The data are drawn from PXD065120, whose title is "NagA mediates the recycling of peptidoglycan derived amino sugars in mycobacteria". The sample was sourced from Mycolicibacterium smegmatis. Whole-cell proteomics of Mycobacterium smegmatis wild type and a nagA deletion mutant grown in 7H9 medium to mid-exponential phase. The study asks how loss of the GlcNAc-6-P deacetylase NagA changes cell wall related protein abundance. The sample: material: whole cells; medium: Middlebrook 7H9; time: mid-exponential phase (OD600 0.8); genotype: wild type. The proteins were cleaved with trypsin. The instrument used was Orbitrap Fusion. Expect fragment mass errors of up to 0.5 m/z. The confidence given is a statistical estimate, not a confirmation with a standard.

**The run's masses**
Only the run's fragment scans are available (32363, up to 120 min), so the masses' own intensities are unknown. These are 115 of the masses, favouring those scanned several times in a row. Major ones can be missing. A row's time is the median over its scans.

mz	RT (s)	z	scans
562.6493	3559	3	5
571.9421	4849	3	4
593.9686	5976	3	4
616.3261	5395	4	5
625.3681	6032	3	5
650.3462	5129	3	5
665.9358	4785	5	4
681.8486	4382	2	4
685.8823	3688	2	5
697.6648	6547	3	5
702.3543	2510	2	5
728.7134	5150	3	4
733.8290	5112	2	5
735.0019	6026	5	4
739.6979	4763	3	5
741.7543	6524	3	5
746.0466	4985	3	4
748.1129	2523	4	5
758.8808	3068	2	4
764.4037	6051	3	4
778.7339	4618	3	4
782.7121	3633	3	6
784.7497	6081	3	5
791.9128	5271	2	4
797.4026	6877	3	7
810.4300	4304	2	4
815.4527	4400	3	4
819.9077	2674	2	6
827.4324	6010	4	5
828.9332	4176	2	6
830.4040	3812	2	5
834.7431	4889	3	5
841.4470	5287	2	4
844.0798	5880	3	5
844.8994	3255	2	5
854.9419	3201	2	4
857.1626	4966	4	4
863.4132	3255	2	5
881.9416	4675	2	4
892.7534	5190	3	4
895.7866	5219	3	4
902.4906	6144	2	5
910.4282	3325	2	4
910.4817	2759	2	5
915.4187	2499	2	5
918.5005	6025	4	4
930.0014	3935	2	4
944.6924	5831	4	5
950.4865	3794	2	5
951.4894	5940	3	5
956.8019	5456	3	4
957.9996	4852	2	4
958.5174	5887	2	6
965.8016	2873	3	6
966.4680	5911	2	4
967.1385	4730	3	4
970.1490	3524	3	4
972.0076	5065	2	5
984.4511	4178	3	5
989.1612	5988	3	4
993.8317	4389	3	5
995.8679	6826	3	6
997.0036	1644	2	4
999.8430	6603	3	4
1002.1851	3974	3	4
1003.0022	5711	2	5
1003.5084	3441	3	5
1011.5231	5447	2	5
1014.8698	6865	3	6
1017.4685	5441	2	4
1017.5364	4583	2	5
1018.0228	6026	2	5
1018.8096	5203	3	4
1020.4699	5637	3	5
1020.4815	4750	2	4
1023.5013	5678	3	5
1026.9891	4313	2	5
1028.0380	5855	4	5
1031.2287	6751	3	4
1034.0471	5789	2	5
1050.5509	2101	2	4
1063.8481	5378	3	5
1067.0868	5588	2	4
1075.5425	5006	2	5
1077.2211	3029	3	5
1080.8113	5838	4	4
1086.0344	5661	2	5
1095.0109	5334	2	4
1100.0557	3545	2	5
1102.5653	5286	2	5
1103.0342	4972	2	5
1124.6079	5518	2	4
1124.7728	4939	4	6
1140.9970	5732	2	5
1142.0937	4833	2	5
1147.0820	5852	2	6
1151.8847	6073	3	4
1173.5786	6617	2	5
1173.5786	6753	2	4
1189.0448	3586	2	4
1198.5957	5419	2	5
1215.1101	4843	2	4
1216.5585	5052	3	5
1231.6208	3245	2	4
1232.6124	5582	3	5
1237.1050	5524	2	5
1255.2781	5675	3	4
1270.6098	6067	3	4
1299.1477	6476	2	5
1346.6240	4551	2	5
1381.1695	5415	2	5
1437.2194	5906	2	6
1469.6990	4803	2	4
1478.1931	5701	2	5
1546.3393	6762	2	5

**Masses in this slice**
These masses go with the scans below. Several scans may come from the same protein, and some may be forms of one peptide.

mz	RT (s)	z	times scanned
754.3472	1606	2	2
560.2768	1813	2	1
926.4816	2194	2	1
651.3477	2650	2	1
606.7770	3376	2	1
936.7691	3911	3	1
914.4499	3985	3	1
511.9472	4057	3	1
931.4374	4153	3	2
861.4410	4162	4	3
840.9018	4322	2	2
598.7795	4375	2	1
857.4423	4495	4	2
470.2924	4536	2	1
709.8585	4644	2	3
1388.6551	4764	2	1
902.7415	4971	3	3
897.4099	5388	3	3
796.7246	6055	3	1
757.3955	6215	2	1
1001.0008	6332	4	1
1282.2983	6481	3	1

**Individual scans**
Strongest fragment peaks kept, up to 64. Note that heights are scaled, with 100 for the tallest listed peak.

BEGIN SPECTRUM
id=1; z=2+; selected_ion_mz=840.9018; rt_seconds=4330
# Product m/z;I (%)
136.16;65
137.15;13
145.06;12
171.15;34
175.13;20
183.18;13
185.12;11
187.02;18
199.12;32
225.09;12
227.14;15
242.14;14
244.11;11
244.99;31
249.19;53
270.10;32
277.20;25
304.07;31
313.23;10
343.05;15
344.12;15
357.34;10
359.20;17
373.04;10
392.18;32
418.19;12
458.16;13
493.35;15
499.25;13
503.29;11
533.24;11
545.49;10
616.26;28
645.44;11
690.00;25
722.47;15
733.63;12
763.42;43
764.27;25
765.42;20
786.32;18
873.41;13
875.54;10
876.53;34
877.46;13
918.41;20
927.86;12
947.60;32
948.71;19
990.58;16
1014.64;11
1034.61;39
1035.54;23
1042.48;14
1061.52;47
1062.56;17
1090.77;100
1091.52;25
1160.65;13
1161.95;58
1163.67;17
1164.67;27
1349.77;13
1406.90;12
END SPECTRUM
Assignments:
m/z 249.19: a2
m/z 277.20: b2
m/z 392.18: b3
m/z 418.19: y4
m/z 493.35: a4
m/z 503.29: b4-H2O
m/z 533.24: y5
m/z 645.44: y12²⁺
m/z 875.54: y8
m/z 990.58: y9
m/z 1061.52: y10
m/z 1062.56: y10 isotope
m/z 1160.65: y11
Peptide candidates:
  YLDEVADNLDDAVTK (confidence 0.99)

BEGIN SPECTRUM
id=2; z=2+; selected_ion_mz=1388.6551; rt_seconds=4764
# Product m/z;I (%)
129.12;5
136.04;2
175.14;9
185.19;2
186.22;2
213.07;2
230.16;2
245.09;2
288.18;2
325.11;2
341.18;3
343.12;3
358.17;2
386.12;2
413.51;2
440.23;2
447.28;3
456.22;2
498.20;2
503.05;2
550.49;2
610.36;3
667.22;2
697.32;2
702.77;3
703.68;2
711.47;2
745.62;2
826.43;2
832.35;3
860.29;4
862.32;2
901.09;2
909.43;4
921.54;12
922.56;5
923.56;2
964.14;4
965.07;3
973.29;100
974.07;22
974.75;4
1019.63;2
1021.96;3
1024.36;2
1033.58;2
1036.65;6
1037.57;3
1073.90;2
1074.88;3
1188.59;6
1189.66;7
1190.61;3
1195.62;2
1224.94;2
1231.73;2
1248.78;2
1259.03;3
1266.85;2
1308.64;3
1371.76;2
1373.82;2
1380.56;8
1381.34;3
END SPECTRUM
Assignments:
m/z 175.14: y1
m/z 245.09: b2
m/z 358.17: b3-H2O
m/z 447.28: y5
m/z 610.36: y6
m/z 832.35: b7
m/z 921.54: y9
m/z 922.56: y9 isotope
m/z 973.29: y18²⁺
m/z 1019.63: y10-NH3
m/z 1036.65: y10
m/z 1037.57: y10 isotope
m/z 1248.78: y12
m/z 1380.56: prec-NH3²⁺
Peptide candidates:
  MLMNNLDPENAERPDDLVVYGGTGR (confidence 0.90)

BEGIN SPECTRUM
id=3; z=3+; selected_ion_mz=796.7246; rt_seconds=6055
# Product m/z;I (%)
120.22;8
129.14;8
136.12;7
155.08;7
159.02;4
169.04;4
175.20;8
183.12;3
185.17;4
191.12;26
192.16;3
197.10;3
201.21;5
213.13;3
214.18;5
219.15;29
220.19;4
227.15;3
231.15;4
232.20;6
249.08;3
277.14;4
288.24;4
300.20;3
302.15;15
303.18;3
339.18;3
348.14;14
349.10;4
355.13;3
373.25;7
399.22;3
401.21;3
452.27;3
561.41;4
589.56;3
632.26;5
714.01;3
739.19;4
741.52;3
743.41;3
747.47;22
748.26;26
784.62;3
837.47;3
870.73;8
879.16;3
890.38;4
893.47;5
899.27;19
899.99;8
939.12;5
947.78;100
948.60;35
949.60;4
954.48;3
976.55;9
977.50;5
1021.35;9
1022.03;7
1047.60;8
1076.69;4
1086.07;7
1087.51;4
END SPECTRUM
Assignments:
m/z 120.22: Imm-F
m/z 136.12: Imm-Y
m/z 175.20: y1
m/z 191.12: a2
m/z 201.21: b2-H2O
m/z 214.18: y2-H2O
m/z 219.15: b2
m/z 232.20: y2
m/z 348.14: b3
m/z 747.47: y12²⁺
m/z 748.26: b13²⁺
m/z 870.73: y14²⁺
m/z 893.47: y7
m/z 899.27: y15²⁺
m/z 947.78: y16²⁺
m/z 1021.35: y17²⁺
Peptide candidates:
  AFEFPGFVPAYIRPQFC(cam)EGR (confidence 0.90)

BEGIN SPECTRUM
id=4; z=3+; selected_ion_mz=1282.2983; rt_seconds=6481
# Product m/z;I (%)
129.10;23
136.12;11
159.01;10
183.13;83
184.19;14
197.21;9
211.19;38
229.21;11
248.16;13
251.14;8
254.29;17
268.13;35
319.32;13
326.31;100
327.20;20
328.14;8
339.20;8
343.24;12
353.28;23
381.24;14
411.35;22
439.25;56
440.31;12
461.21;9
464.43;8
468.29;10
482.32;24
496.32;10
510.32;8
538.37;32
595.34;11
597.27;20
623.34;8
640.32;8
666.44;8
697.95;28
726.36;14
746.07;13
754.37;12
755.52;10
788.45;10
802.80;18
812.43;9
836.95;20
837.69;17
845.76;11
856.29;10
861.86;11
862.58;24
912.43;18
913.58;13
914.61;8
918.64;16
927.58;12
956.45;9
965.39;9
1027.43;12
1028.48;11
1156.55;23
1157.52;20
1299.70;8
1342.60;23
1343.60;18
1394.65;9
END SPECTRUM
Assignments:
m/z 129.10: a2 or y1-H2O
m/z 136.12: Imm-Y
m/z 159.01: Imm-W
m/z 248.16: y2
m/z 254.29: b3
m/z 319.32: y3
m/z 482.32: y4 or b5
m/z 595.34: b6
m/z 597.27: y5
m/z 666.44: a7
m/z 726.36: y6
m/z 912.43: y7
m/z 913.58: y7 isotope
m/z 918.64: y16²⁺
m/z 1027.43: y8
m/z 1156.55: y9
m/z 1157.52: y9 isotope
m/z 1342.60: y11
m/z 1343.60: y11 isotope
Peptide candidates:
  GVPIDLVTDQTSAHDPLSYLPIGISVEDWEDYATK (confidence 0.90)

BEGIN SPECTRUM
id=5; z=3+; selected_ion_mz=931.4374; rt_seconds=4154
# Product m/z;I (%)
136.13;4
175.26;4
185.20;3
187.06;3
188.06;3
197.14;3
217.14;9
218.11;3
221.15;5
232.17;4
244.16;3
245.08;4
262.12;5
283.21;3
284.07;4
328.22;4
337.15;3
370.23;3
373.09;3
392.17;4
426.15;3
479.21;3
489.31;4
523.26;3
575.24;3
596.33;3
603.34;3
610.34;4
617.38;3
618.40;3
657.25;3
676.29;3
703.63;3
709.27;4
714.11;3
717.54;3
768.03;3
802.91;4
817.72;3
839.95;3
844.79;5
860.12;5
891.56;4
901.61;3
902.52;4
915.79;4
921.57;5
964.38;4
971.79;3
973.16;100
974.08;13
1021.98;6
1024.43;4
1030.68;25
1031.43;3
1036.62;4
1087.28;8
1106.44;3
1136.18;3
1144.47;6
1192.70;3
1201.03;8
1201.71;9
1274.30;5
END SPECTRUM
Against scan 2, the neutral mass is about 15.99 Da heavier. Shared peaks include that scan's b2, y1, y6, y9, y10 and y18²⁺.
Assignments:
m/z 136.13: Imm-Y
m/z 175.26: y1
m/z 217.14: a2
m/z 232.17: y2
m/z 245.08: b2
m/z 392.17: b3
m/z 610.34: y6
m/z 802.91: y15²⁺
m/z 860.12: y16²⁺
m/z 921.57: y9
m/z 973.16: y18²⁺
m/z 1030.68: y19²⁺
m/z 1036.62: y10
m/z 1087.28: y20²⁺
m/z 1201.03: y22²⁺
Peptide candidates:
  MLM(ox)NNLDPENAERPDDLVVYGGTGR (confidence 0.95)
  M(ox)LMNNLDPENAERPDDLVVYGGTGR (confidence 0.05)
These differ only in where the modification sits.

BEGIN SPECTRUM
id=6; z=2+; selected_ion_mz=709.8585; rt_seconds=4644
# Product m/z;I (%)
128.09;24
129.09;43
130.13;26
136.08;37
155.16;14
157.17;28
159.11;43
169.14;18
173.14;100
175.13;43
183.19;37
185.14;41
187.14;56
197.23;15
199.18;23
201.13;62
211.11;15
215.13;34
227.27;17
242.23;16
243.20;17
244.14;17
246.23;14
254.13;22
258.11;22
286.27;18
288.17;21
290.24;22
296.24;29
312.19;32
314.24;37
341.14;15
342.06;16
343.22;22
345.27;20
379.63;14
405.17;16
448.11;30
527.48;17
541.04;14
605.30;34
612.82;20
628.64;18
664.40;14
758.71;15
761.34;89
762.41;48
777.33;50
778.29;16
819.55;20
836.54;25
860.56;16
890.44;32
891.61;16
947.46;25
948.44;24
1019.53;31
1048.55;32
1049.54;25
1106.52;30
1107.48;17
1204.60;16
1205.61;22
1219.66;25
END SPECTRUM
Assignments:
m/z 157.17: y1-H2O
m/z 159.11: Imm-W
m/z 175.13: y1
m/z 187.14: a2
m/z 215.13: b2
m/z 254.13: b3-H2O
m/z 343.22: a4
m/z 448.11: y3
m/z 664.40: y5
m/z 761.34: y6
m/z 762.41: y6 isotope
m/z 947.46: y7
m/z 1048.55: y8
m/z 1049.54: y8 isotope
m/z 1204.60: y10
Peptide candidates:
  LTGVTWPSEWSR (confidence 0.99)

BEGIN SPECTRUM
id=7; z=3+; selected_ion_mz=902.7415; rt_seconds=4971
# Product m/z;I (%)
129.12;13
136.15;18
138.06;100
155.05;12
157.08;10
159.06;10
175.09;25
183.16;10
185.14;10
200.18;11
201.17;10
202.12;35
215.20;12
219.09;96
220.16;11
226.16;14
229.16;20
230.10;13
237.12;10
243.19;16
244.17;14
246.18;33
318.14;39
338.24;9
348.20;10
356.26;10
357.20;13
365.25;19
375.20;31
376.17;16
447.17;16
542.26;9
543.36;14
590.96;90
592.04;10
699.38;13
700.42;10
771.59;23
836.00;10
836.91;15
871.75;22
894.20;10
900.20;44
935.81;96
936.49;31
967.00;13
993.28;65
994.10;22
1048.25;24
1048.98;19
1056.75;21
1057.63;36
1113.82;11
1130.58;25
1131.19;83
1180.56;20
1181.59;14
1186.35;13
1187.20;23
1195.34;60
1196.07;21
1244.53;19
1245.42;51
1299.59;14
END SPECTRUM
Assignments:
m/z 136.15: Imm-Y
m/z 157.08: y1-H2O
m/z 175.09: y1
m/z 219.09: b2
m/z 229.16: y2-NH3
m/z 246.18: y2
m/z 318.14: b3
m/z 357.20: y3-H2O
m/z 375.20: y3
m/z 447.17: b4
m/z 590.96: y10²⁺
m/z 771.59: y13²⁺
m/z 836.00: y14²⁺
m/z 871.75: y15²⁺
m/z 900.20: y16²⁺
m/z 935.81: y17²⁺
m/z 993.28: y18²⁺
m/z 1130.58: y20²⁺
m/z 1180.56: y10
m/z 1181.59: y10 isotope
m/z 1195.34: y21²⁺
m/z 1244.53: y22²⁺
Peptide candidates:
  AM(ox)VEFQDAGAEVFDYGNSIRDEAR (confidence 0.99)

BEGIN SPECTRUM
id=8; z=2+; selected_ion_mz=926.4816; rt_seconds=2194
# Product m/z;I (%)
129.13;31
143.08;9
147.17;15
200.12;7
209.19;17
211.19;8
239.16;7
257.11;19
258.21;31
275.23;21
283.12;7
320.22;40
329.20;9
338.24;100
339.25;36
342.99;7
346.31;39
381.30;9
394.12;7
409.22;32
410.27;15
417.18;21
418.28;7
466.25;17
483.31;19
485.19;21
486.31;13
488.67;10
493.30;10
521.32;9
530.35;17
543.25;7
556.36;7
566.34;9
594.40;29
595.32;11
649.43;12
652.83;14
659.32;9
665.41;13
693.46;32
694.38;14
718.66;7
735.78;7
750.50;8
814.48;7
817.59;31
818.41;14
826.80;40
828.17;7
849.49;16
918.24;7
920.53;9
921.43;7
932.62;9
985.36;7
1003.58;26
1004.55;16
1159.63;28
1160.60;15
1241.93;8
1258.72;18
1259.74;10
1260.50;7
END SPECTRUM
Assignments:
m/z 129.13: y1-H2O
m/z 147.17: y1
m/z 258.21: y2-NH3
m/z 275.23: y2
m/z 320.22: b3-H2O
m/z 329.20: y3-NH3
m/z 338.24: b3
m/z 346.31: y3
m/z 381.30: a4
m/z 409.22: b4
m/z 417.18: y4
m/z 418.28: y4 isotope
m/z 466.25: b5
m/z 493.30: y10-H2O²⁺
m/z 530.35: y5
m/z 566.34: a6
m/z 594.40: b6
m/z 595.32: b6 isotope
m/z 659.32: y6
m/z 665.41: a7
m/z 693.46: b7
m/z 694.38: b7 isotope
m/z 718.66: b15²⁺
m/z 750.50: b8
m/z 817.59: y8
m/z 818.41: y8 isotope
m/z 826.80: y17²⁺
m/z 849.49: b9
m/z 920.53: b10
m/z 932.62: y9
m/z 1003.58: y10
m/z 1004.55: y10 isotope
m/z 1159.63: y12
m/z 1160.60: y12 isotope
m/z 1258.72: y13
m/z 1259.74: y13 isotope
Peptide candidates:
  SIHAGQVGVADGTELAAQK (confidence 0.99)

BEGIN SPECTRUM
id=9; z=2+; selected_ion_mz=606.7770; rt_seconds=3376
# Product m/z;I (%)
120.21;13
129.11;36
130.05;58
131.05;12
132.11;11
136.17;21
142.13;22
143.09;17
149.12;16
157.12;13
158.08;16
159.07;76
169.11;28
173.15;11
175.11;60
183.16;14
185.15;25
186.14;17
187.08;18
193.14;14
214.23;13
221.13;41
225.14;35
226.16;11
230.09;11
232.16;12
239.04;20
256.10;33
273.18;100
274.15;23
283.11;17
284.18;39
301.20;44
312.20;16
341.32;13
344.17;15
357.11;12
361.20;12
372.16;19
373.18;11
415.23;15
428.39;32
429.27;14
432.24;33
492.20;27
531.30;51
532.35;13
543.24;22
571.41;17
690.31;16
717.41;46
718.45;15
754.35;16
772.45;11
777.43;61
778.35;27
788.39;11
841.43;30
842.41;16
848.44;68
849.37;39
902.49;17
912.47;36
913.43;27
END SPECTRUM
Assignments:
m/z 120.21: Imm-F
m/z 157.12: y1-H2O
m/z 158.08: y1-NH3
m/z 159.07: Imm-W
m/z 175.11: y1
m/z 256.10: y2-H2O
m/z 273.18: a2
m/z 274.15: y2
m/z 283.11: b2-H2O
m/z 284.18: b2-NH3
m/z 301.20: b2
m/z 344.17: a3
m/z 372.16: b3
m/z 492.20: y4
m/z 754.35: y6
m/z 841.43: y7
m/z 842.41: y7 isotope
m/z 912.47: y8
m/z 913.43: y8 isotope
Peptide candidates:
  NWASFDAM(ox)VR (confidence 0.99)

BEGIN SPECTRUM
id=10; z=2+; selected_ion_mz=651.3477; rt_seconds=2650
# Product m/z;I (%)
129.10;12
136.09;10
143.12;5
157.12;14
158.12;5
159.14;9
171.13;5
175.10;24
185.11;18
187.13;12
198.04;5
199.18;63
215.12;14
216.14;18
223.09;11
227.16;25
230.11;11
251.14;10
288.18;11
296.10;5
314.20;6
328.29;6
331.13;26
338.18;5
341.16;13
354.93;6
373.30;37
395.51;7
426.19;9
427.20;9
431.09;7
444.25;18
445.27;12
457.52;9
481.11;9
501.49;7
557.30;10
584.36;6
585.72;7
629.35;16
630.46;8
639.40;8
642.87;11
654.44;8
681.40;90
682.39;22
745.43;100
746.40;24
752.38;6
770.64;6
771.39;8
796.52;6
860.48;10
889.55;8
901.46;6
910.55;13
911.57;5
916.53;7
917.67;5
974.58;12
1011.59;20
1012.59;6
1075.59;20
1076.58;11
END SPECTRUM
Assignments:
m/z 157.12: y1-H2O
m/z 175.10: y1
m/z 199.18: a2
m/z 227.16: b2
m/z 288.18: y2
m/z 328.29: b3
m/z 373.30: y7²⁺
m/z 426.19: y4-H2O
m/z 444.25: y4
m/z 557.30: b5
m/z 654.44: b6
m/z 745.43: y7
m/z 746.40: y7 isotope
m/z 860.48: y8
m/z 974.58: y9
m/z 1075.59: y10
m/z 1076.58: y10 isotope
Peptide candidates:
  LLTNDPGM(ox)GVIR (confidence 0.99)

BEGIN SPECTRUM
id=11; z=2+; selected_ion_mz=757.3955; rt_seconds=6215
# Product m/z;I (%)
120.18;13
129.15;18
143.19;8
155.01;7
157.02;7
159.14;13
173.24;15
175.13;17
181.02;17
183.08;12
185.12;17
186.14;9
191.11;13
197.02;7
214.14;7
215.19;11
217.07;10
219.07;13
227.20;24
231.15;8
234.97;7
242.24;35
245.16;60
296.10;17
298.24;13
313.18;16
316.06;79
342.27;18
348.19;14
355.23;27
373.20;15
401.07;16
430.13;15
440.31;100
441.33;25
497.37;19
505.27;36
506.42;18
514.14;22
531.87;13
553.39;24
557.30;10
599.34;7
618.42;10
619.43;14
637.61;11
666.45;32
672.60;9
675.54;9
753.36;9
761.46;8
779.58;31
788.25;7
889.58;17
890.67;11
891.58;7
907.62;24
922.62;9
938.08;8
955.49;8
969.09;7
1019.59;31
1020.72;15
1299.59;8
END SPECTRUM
Compared with scan 3, the neutral mass is about 874.38 Da lighter. Recurring here: scan 3's b2, b3 and y1.
Assignments:
m/z 120.18: Imm-F
m/z 157.02: y1-H2O
m/z 175.13: y1
m/z 191.11: a2
m/z 219.07: b2
m/z 348.19: b3
m/z 505.27: y4-NH3
m/z 619.43: y5
m/z 922.62: y8
m/z 1019.59: y9
m/z 1020.72: y9 isotope
Peptide candidates:
  AFEFPGFVPAYIR (confidence 0.80)
  something else (confidence 0.20)

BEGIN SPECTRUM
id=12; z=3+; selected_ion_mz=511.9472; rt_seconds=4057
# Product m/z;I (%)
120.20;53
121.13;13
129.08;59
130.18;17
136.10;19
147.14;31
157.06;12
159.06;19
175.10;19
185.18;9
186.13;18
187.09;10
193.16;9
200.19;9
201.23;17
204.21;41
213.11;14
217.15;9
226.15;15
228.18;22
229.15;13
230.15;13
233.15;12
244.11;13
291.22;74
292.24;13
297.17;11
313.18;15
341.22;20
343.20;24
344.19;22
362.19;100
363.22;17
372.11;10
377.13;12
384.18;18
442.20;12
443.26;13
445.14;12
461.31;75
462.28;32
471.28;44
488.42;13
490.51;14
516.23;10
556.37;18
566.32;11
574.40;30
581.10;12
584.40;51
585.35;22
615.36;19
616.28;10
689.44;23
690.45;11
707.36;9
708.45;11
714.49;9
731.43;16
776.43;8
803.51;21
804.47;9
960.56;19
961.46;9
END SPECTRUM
Assignments:
m/z 120.20: Imm-F
m/z 129.08: y1-H2O
m/z 147.14: y1
m/z 186.13: y2-H2O
m/z 204.21: y2
m/z 226.15: b2-H2O
m/z 244.11: b2
m/z 291.22: y3
m/z 297.17: b3-H2O
m/z 362.19: y4
m/z 363.22: y4 isotope
m/z 461.31: y5
m/z 462.28: y5 isotope
m/z 471.28: b5
m/z 556.37: y6-H2O or a6
m/z 574.40: y6
m/z 584.40: b6
m/z 585.35: b6 isotope
m/z 689.44: y7
m/z 690.45: y7 isotope
m/z 731.43: b7
m/z 803.51: y8
m/z 804.47: y8 isotope
m/z 960.56: b9
m/z 961.46: b9 isotope
Peptide candidates:
  DKAGVLFNDLVASGK (confidence 0.99)

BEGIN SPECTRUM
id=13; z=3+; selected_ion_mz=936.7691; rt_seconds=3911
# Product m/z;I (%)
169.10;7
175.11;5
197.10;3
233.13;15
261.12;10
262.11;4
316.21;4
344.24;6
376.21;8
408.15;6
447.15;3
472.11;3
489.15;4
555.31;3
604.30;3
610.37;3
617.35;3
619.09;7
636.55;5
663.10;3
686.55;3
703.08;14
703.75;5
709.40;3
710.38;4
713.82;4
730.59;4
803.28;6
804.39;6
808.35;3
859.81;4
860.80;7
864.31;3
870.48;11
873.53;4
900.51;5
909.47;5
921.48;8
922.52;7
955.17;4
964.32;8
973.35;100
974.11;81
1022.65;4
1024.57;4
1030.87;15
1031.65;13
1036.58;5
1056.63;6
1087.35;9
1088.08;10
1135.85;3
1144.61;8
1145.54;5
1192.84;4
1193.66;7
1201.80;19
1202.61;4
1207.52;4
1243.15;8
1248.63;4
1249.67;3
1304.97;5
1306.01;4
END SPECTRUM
Compared with scan 5, the neutral mass is about 16.00 Da heavier. The peaks in common include scan 5's y1, y6, y9, y10, y18²⁺, y19²⁺ and y20²⁺. Shifted by that mass: that scan's b2 to 261.12, b3 to 408.15.
Assignments:
m/z 175.11: y1
m/z 233.13: a2
m/z 261.12: b2
m/z 316.21: y3-NH3
m/z 408.15: b3
m/z 447.15: y5
m/z 610.37: y6
m/z 703.08: y13²⁺ or b12²⁺
m/z 709.40: y7
m/z 808.35: y8
m/z 864.31: b7
m/z 921.48: y9
m/z 973.35: y18²⁺
m/z 1030.87: y19²⁺
m/z 1036.58: y10
m/z 1087.35: y20²⁺
m/z 1248.63: y12
m/z 1249.67: y12 isotope
Peptide candidates:
  M(ox)LM(ox)NNLDPENAERPDDLVVYGGTGR (confidence 0.99)

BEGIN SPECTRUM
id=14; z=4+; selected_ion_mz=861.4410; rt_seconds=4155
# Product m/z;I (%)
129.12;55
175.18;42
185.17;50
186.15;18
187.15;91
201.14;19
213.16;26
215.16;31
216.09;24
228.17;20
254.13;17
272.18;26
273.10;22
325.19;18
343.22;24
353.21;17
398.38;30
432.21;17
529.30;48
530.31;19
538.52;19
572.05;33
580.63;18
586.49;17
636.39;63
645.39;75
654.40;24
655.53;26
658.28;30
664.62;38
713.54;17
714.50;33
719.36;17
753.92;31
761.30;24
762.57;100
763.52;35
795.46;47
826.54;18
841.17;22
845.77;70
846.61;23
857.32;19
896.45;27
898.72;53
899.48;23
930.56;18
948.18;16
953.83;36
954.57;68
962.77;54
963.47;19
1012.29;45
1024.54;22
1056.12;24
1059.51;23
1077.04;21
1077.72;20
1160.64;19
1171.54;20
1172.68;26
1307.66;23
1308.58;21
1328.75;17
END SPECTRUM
Assignments:
m/z 175.18: y1
m/z 187.15: a2
m/z 215.16: b2
m/z 254.13: y2-H2O
m/z 272.18: y2
m/z 325.19: y3-H2O
m/z 343.22: y3
m/z 398.38: y6²⁺
m/z 529.30: y4
m/z 586.49: y9²⁺
m/z 654.40: b11²⁺
m/z 658.28: y5
m/z 664.62: y11²⁺
m/z 762.57: y13²⁺
m/z 795.46: y6
m/z 826.54: y14²⁺
m/z 857.32: prec-H2O⁴⁺
m/z 896.45: y7
m/z 898.72: y16²⁺
m/z 930.56: b8
m/z 962.77: y17²⁺
m/z 1012.29: y18²⁺
m/z 1024.54: y8
m/z 1059.51: b9
m/z 1077.04: y28³⁺
m/z 1160.64: b10
m/z 1171.54: y9
m/z 1307.66: b11
m/z 1308.58: b11 isotope
Peptide candidates:
  TLTTLREDETM(ox)LVQSGKPVGVFQTHEWAPR (confidence 0.99)

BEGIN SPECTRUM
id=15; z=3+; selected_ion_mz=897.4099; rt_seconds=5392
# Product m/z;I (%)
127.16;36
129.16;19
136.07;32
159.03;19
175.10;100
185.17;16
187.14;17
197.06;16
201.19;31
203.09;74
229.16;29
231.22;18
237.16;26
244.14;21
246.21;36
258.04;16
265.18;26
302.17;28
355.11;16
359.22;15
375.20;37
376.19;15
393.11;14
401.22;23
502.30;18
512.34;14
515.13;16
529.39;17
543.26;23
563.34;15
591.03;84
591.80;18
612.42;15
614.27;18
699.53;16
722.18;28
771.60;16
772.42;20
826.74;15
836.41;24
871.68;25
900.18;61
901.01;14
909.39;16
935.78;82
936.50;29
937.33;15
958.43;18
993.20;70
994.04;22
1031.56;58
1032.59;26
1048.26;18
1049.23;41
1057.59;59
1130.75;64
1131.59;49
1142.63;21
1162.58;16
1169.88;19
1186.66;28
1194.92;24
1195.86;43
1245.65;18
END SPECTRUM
Against scan 7, the neutral mass is about 15.99 Da lighter. Shared peaks include that scan's y10²⁺, y13²⁺, y15²⁺, y16²⁺, y17²⁺, y18²⁺, y20²⁺ and y21²⁺. Shifted by that mass: scan 7's b2 to 203.09, b3 to 302.17.
Assignments:
m/z 136.07: Imm-Y
m/z 175.10: y1
m/z 185.17: b2-H2O
m/z 203.09: b2
m/z 229.16: y2-NH3
m/z 246.21: y2
m/z 302.17: b3
m/z 375.20: y3
m/z 591.03: y10²⁺
m/z 722.18: y12²⁺
m/z 771.60: y13²⁺
m/z 871.68: y15²⁺
m/z 900.18: y16²⁺
m/z 935.78: y17²⁺
m/z 993.20: y18²⁺
m/z 1130.75: y20²⁺
m/z 1162.58: y10-H2O
m/z 1194.92: y21²⁺
Peptide candidates:
  AMVEFQDAGAEVFDYGNSIRDEAR (confidence 0.99)

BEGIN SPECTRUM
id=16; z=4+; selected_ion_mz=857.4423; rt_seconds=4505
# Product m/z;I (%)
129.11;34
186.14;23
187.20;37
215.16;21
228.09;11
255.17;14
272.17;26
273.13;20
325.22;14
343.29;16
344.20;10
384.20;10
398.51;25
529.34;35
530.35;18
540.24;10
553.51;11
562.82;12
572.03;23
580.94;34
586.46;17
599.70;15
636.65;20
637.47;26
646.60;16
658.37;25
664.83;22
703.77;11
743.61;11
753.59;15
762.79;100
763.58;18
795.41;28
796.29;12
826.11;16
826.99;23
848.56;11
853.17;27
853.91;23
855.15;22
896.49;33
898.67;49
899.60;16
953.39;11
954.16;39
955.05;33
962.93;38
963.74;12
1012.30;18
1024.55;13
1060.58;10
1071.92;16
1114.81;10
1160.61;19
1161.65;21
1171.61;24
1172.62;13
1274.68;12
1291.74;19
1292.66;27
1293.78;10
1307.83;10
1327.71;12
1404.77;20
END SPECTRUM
Relative to scan 14, the neutral mass is about 15.99 Da lighter. Shared peaks include scan 14's y7, y8, y9, y9²⁺, y13²⁺, y16²⁺, y17²⁺ and y18²⁺. Moved by the same mass, divided by the ion's charge: that scan's b11 to 1291.74, b11²⁺ to 646.60, y28³⁺ to 1071.92.
Assignments:
m/z 187.20: a2
m/z 215.16: b2
m/z 255.17: y2-NH3
m/z 272.17: y2
m/z 325.22: y3-H2O
m/z 343.29: y3
m/z 529.34: y4
m/z 580.94: b10²⁺
m/z 586.46: y9²⁺
m/z 599.70: y16³⁺
m/z 646.60: b11²⁺
m/z 658.37: y5
m/z 762.79: y13²⁺
m/z 795.41: y6
m/z 796.29: y6 isotope
m/z 853.17: prec-H2O⁴⁺
m/z 896.49: y7
m/z 898.67: y16²⁺
m/z 962.93: y17²⁺
m/z 1012.30: y18²⁺
m/z 1024.55: y8
m/z 1071.92: y28³⁺
m/z 1160.61: b10
m/z 1171.61: y9
m/z 1172.62: y9 isotope
m/z 1274.68: b11-NH3
m/z 1291.74: b11
m/z 1307.83: b24-H2O²⁺
m/z 1327.71: y11
m/z 1404.77: b12
Peptide candidates:
  TLTTLREDETMLVQSGKPVGVFQTHEWAPR (confidence 0.99)

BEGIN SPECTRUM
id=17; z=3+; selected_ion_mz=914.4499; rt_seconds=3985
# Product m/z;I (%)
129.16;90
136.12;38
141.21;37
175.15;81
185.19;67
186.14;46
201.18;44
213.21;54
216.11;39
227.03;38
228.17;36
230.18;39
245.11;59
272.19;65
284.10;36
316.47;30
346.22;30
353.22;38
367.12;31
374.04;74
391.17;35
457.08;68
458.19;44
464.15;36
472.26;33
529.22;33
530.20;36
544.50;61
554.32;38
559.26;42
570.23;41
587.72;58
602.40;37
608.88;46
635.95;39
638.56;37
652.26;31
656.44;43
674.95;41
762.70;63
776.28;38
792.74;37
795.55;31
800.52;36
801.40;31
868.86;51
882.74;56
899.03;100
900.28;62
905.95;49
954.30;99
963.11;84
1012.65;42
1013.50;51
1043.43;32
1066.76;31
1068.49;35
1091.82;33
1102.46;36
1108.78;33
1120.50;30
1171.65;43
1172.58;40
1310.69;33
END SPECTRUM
Compared with scan 16, this peptide measures about 685.41 Da lighter. Shared peaks include that scan's y2, y4, y6, y9 and y13²⁺.
Assignments:
m/z 175.15: y1
m/z 245.11: b2
m/z 272.19: y2
m/z 346.22: a3
m/z 529.22: y4
m/z 762.70: y13²⁺
m/z 795.55: y6
m/z 1068.49: y19²⁺
m/z 1171.65: y9
Peptide candidates:
  EDETMLVQSGKPVGVFQTHEWAPR (confidence 0.90)

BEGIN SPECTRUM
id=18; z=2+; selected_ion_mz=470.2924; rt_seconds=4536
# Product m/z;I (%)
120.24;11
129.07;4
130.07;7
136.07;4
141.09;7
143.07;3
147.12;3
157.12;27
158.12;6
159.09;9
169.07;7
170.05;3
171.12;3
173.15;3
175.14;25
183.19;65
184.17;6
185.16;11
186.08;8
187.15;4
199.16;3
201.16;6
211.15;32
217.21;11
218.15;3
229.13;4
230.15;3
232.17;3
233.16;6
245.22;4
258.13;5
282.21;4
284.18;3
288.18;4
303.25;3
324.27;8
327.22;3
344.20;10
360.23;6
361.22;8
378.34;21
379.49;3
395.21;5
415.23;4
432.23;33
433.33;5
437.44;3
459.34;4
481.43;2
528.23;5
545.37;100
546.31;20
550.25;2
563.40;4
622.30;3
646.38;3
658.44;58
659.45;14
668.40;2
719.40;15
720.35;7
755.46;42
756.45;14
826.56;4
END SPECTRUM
Assignments:
m/z 157.12: a2 or y1-H2O
m/z 159.09: Imm-W
m/z 175.14: y1
m/z 185.16: b2
m/z 282.21: b3
m/z 344.20: y2-NH3
m/z 361.22: y2
m/z 378.34: y6²⁺
m/z 395.21: b4
m/z 415.23: y3-NH3
m/z 432.23: y3
m/z 433.33: y3 isotope
m/z 545.37: y4
m/z 546.31: y4 isotope
m/z 658.44: y5
m/z 659.45: y5 isotope
m/z 755.46: y6
m/z 756.45: y6 isotope
m/z 826.56: y7
Peptide candidates:
  LAPLLAWR (confidence 0.99)

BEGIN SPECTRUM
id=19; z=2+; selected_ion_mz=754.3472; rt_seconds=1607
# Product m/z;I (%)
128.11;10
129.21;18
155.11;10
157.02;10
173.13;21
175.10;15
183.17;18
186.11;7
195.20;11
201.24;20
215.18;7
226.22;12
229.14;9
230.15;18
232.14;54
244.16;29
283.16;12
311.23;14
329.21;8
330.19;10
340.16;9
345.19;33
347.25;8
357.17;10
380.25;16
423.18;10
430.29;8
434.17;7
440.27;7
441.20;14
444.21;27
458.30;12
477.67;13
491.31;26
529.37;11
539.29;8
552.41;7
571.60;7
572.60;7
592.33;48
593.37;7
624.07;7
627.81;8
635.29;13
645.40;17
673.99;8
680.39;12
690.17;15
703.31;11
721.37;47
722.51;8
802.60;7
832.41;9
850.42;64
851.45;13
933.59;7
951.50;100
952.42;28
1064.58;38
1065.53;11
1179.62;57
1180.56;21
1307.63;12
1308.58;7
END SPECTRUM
Assignments:
m/z 173.13: a2
m/z 175.10: y1
m/z 183.17: b2-H2O
m/z 201.24: b2
m/z 215.18: y2-NH3
m/z 232.14: y2
m/z 311.23: b3-H2O
m/z 330.19: y3-NH3
m/z 347.25: y3
m/z 434.17: y4
m/z 444.21: b4
m/z 491.31: y5
m/z 529.37: a5
m/z 539.29: b5-H2O
m/z 592.33: y6
m/z 593.37: y6 isotope
m/z 721.37: y7
m/z 722.51: y7 isotope
m/z 832.41: y8-H2O
m/z 850.42: y8
m/z 851.45: y8 isotope
m/z 933.59: y9-H2O
m/z 951.50: y9
m/z 952.42: y9 isotope
m/z 1064.58: y10
m/z 1065.53: y10 isotope
m/z 1179.62: y11
m/z 1180.56: y11 isotope
m/z 1307.63: y12
m/z 1308.58: y12 isotope
Peptide candidates:
  VTQDLTEETGSDGR (confidence 0.99)

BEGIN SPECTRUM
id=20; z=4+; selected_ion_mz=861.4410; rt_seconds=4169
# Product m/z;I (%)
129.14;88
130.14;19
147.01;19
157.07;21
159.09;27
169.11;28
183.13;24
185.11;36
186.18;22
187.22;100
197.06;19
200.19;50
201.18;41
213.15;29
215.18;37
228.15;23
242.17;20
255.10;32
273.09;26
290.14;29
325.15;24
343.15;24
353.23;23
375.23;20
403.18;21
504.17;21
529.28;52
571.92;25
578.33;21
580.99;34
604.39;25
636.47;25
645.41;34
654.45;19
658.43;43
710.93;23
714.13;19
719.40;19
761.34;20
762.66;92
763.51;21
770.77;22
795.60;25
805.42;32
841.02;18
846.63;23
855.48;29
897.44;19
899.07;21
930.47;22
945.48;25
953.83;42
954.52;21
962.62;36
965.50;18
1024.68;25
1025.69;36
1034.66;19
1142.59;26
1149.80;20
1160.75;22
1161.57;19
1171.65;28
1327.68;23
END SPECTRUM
The same precursor as scan 14 and at about the same time. Shared peaks include scan 14's b11²⁺, y3, y4, y5, y8, y9, y13²⁺ and y17²⁺.
Assignments:
m/z 159.09: Imm-W
m/z 187.22: a2
m/z 215.18: b2
m/z 343.15: y3
m/z 529.28: y4
m/z 580.99: b10²⁺
m/z 654.45: b11²⁺
m/z 658.43: y5
m/z 710.93: b12²⁺
m/z 714.13: y12²⁺
m/z 762.66: y13²⁺
m/z 795.60: y6 or y21³⁺
m/z 930.47: b8
m/z 962.62: y17²⁺
m/z 1024.68: y8
m/z 1142.59: b10-H2O or y20²⁺
m/z 1160.75: b10
m/z 1161.57: b10 isotope
m/z 1171.65: y9
m/z 1327.68: y11
Peptide candidates:
  TLTTLREDETM(ox)LVQSGKPVGVFQTHEWAPR (confidence 0.99)

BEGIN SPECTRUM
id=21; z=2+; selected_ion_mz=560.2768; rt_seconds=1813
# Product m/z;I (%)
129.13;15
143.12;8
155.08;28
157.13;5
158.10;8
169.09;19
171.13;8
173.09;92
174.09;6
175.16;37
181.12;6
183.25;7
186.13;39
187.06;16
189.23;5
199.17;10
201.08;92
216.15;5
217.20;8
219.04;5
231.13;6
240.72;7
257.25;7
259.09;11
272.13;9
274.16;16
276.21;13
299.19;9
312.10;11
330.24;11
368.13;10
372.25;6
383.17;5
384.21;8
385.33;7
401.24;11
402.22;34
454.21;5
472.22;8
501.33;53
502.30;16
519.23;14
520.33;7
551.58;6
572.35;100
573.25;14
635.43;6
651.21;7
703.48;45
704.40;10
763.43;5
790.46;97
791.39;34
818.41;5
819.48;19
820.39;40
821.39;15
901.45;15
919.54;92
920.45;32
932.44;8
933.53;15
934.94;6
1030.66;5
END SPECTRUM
Assignments:
m/z 157.13: y1-H2O
m/z 158.10: y1-NH3
m/z 173.09: a2
m/z 175.16: y1
m/z 201.08: b2
m/z 257.25: y2-NH3
m/z 274.16: y2
m/z 312.10: b3-H2O
m/z 330.24: b3
m/z 384.21: y3-H2O
m/z 402.22: y3
m/z 501.33: y4
m/z 502.30: y4 isotope
m/z 572.35: y5
m/z 573.25: y5 isotope
m/z 703.48: y6
m/z 704.40: y6 isotope
m/z 790.46: y7
m/z 791.39: y7 isotope
m/z 818.41: a8
m/z 901.45: y8-H2O
m/z 919.54: y8
m/z 920.45: y8 isotope
m/z 1030.66: y9-H2O
Peptide candidates:
  AEESMAVQVR (confidence 0.99)

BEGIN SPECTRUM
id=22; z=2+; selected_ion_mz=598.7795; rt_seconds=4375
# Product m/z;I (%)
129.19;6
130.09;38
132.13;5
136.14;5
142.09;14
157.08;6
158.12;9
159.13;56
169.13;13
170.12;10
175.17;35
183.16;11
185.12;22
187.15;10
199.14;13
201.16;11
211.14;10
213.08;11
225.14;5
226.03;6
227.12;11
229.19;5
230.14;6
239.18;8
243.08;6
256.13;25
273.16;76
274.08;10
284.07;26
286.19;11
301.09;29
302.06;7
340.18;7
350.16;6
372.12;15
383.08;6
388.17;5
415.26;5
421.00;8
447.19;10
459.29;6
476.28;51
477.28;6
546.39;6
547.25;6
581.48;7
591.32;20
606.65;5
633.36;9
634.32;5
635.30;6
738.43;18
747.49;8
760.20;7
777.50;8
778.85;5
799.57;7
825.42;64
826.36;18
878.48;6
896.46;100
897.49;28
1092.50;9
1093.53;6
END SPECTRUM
Compared with scan 9, this peptide measures about 16.00 Da lighter. The peaks in common include that scan's b2, b3 and y1. Moved by the same mass: that scan's y4 to 476.28, y6 to 738.43, y7 to 825.42, y8 to 896.46.
Assignments:
m/z 157.08: y1-H2O
m/z 158.12: y1-NH3
m/z 159.13: Imm-W
m/z 175.17: y1
m/z 256.13: y2-H2O
m/z 273.16: a2
m/z 284.07: b2-NH3
m/z 301.09: b2
m/z 372.12: b3
m/z 388.17: y3-NH3
m/z 476.28: y4
m/z 477.28: y4 isotope
m/z 591.32: y5
m/z 738.43: y6
m/z 825.42: y7
m/z 826.36: y7 isotope
m/z 878.48: y8-H2O
m/z 896.46: y8
m/z 897.49: y8 isotope
Peptide candidates:
  NWASFDAMVR (confidence 0.99)

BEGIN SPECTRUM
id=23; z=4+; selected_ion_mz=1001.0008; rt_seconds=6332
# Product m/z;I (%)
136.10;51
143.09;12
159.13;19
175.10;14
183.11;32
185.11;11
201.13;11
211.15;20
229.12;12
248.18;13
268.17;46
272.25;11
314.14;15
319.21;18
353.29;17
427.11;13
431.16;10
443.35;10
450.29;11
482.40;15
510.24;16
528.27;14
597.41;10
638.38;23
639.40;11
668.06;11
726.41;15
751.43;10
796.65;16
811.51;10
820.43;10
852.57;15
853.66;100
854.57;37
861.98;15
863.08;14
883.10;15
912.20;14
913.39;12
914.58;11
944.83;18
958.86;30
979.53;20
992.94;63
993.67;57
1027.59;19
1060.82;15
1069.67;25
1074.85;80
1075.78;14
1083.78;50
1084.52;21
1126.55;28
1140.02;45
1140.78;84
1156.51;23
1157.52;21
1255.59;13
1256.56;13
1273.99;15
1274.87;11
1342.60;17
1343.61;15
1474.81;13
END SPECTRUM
Relative to scan 4, this peptide measures about 156.10 Da heavier. Shared peaks include that scan's y2, y3, y5, y6, y8, y9 and y11. Moved by the same mass: that scan's b6 to 751.43 (b7 here).
Assignments:
m/z 136.10: Imm-Y
m/z 159.13: Imm-W
m/z 248.18: y2
m/z 319.21: y3
m/z 482.40: y4
m/z 597.41: y5
m/z 638.38: b6
m/z 639.40: b6 isotope
m/z 726.41: y6
m/z 751.43: b7
m/z 853.66: b16²⁺
m/z 861.98: y15²⁺
m/z 958.86: b18²⁺
m/z 1027.59: y8
m/z 1074.85: b20-H2O²⁺
m/z 1083.78: b20²⁺
m/z 1084.52: y29³⁺
m/z 1140.02: b21²⁺
m/z 1156.51: y9
m/z 1157.52: y9 isotope
m/z 1255.59: y10
m/z 1256.56: y10 isotope
m/z 1273.99: b24²⁺
m/z 1342.60: y11
m/z 1343.61: y11 isotope
Peptide candidates:
  RGVPIDLVTDQTSAHDPLSYLPIGISVEDWEDYATK (confidence 0.98)

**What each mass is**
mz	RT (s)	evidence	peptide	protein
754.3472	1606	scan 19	VTQDLTEETGSDGR	saeA
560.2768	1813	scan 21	AEESMAVQVR	hutU
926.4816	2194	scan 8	SIHAGQVGVADGTELAAQK	hutU
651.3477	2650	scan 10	LLTNDPGM(ox)GVIR	hutU
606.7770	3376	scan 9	NWASFDAM(ox)VR	hutU
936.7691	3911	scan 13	M(ox)LM(ox)NNLDPENAERPDDLVVYGGTGR	hutU
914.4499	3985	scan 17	EDETMLVQSGKPVGVFQTHEWAPR	hutU
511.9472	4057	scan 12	DKAGVLFNDLVASGK	hutU
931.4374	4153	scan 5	MLM(ox)NNLDPENAERPDDLVVYGGTGR (site uncertain)	hutU
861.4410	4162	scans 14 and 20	TLTTLREDETM(ox)LVQSGKPVGVFQTHEWAPR	hutU
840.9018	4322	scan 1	YLDEVADNLDDAVTK	hutU
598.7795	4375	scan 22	NWASFDAMVR	hutU
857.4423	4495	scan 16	TLTTLREDETMLVQSGKPVGVFQTHEWAPR	hutU
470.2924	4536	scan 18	LAPLLAWR	saeA
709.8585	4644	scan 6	LTGVTWPSEWSR	saeA
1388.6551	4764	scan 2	MLMNNLDPENAERPDDLVVYGGTGR	hutU
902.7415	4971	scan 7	AM(ox)VEFQDAGAEVFDYGNSIRDEAR	hutU
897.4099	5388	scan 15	AMVEFQDAGAEVFDYGNSIRDEAR	hutU
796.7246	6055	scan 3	AFEFPGFVPAYIRPQFC(cam)EGR	hutU
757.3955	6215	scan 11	AFEFPGFVPAYIR (uncertain)	hutU, if the peptide is right
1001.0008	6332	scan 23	RGVPIDLVTDQTSAHDPLSYLPIGISVEDWEDYATK	hutU
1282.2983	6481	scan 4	GVPIDLVTDQTSAHDPLSYLPIGISVEDWEDYATK	hutU

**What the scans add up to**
- Scans 1, 2, 3, 4, 5, 7, 8, 9, 10, 12, 13, 14, 15, 16, 17, 20, 21, 22 and 23: 13 peptides of Urocanate hydratase (hutU, A0QRN3). These scans cover residues 28-52, 56-95, 206-220, 249-284, 293-326, 333-352, 413-427, 493-511 and 515-526 of its 552 residues. Scan 11 may belong here too.
- Scans 6, 18 and 19: 3 peptides of Putative ESX-1 scaffolding and assembly protein SaeA (saeA, A0QNH4). These scans cover residues 23-30, 409-422 and 427-438 of its 692 residues.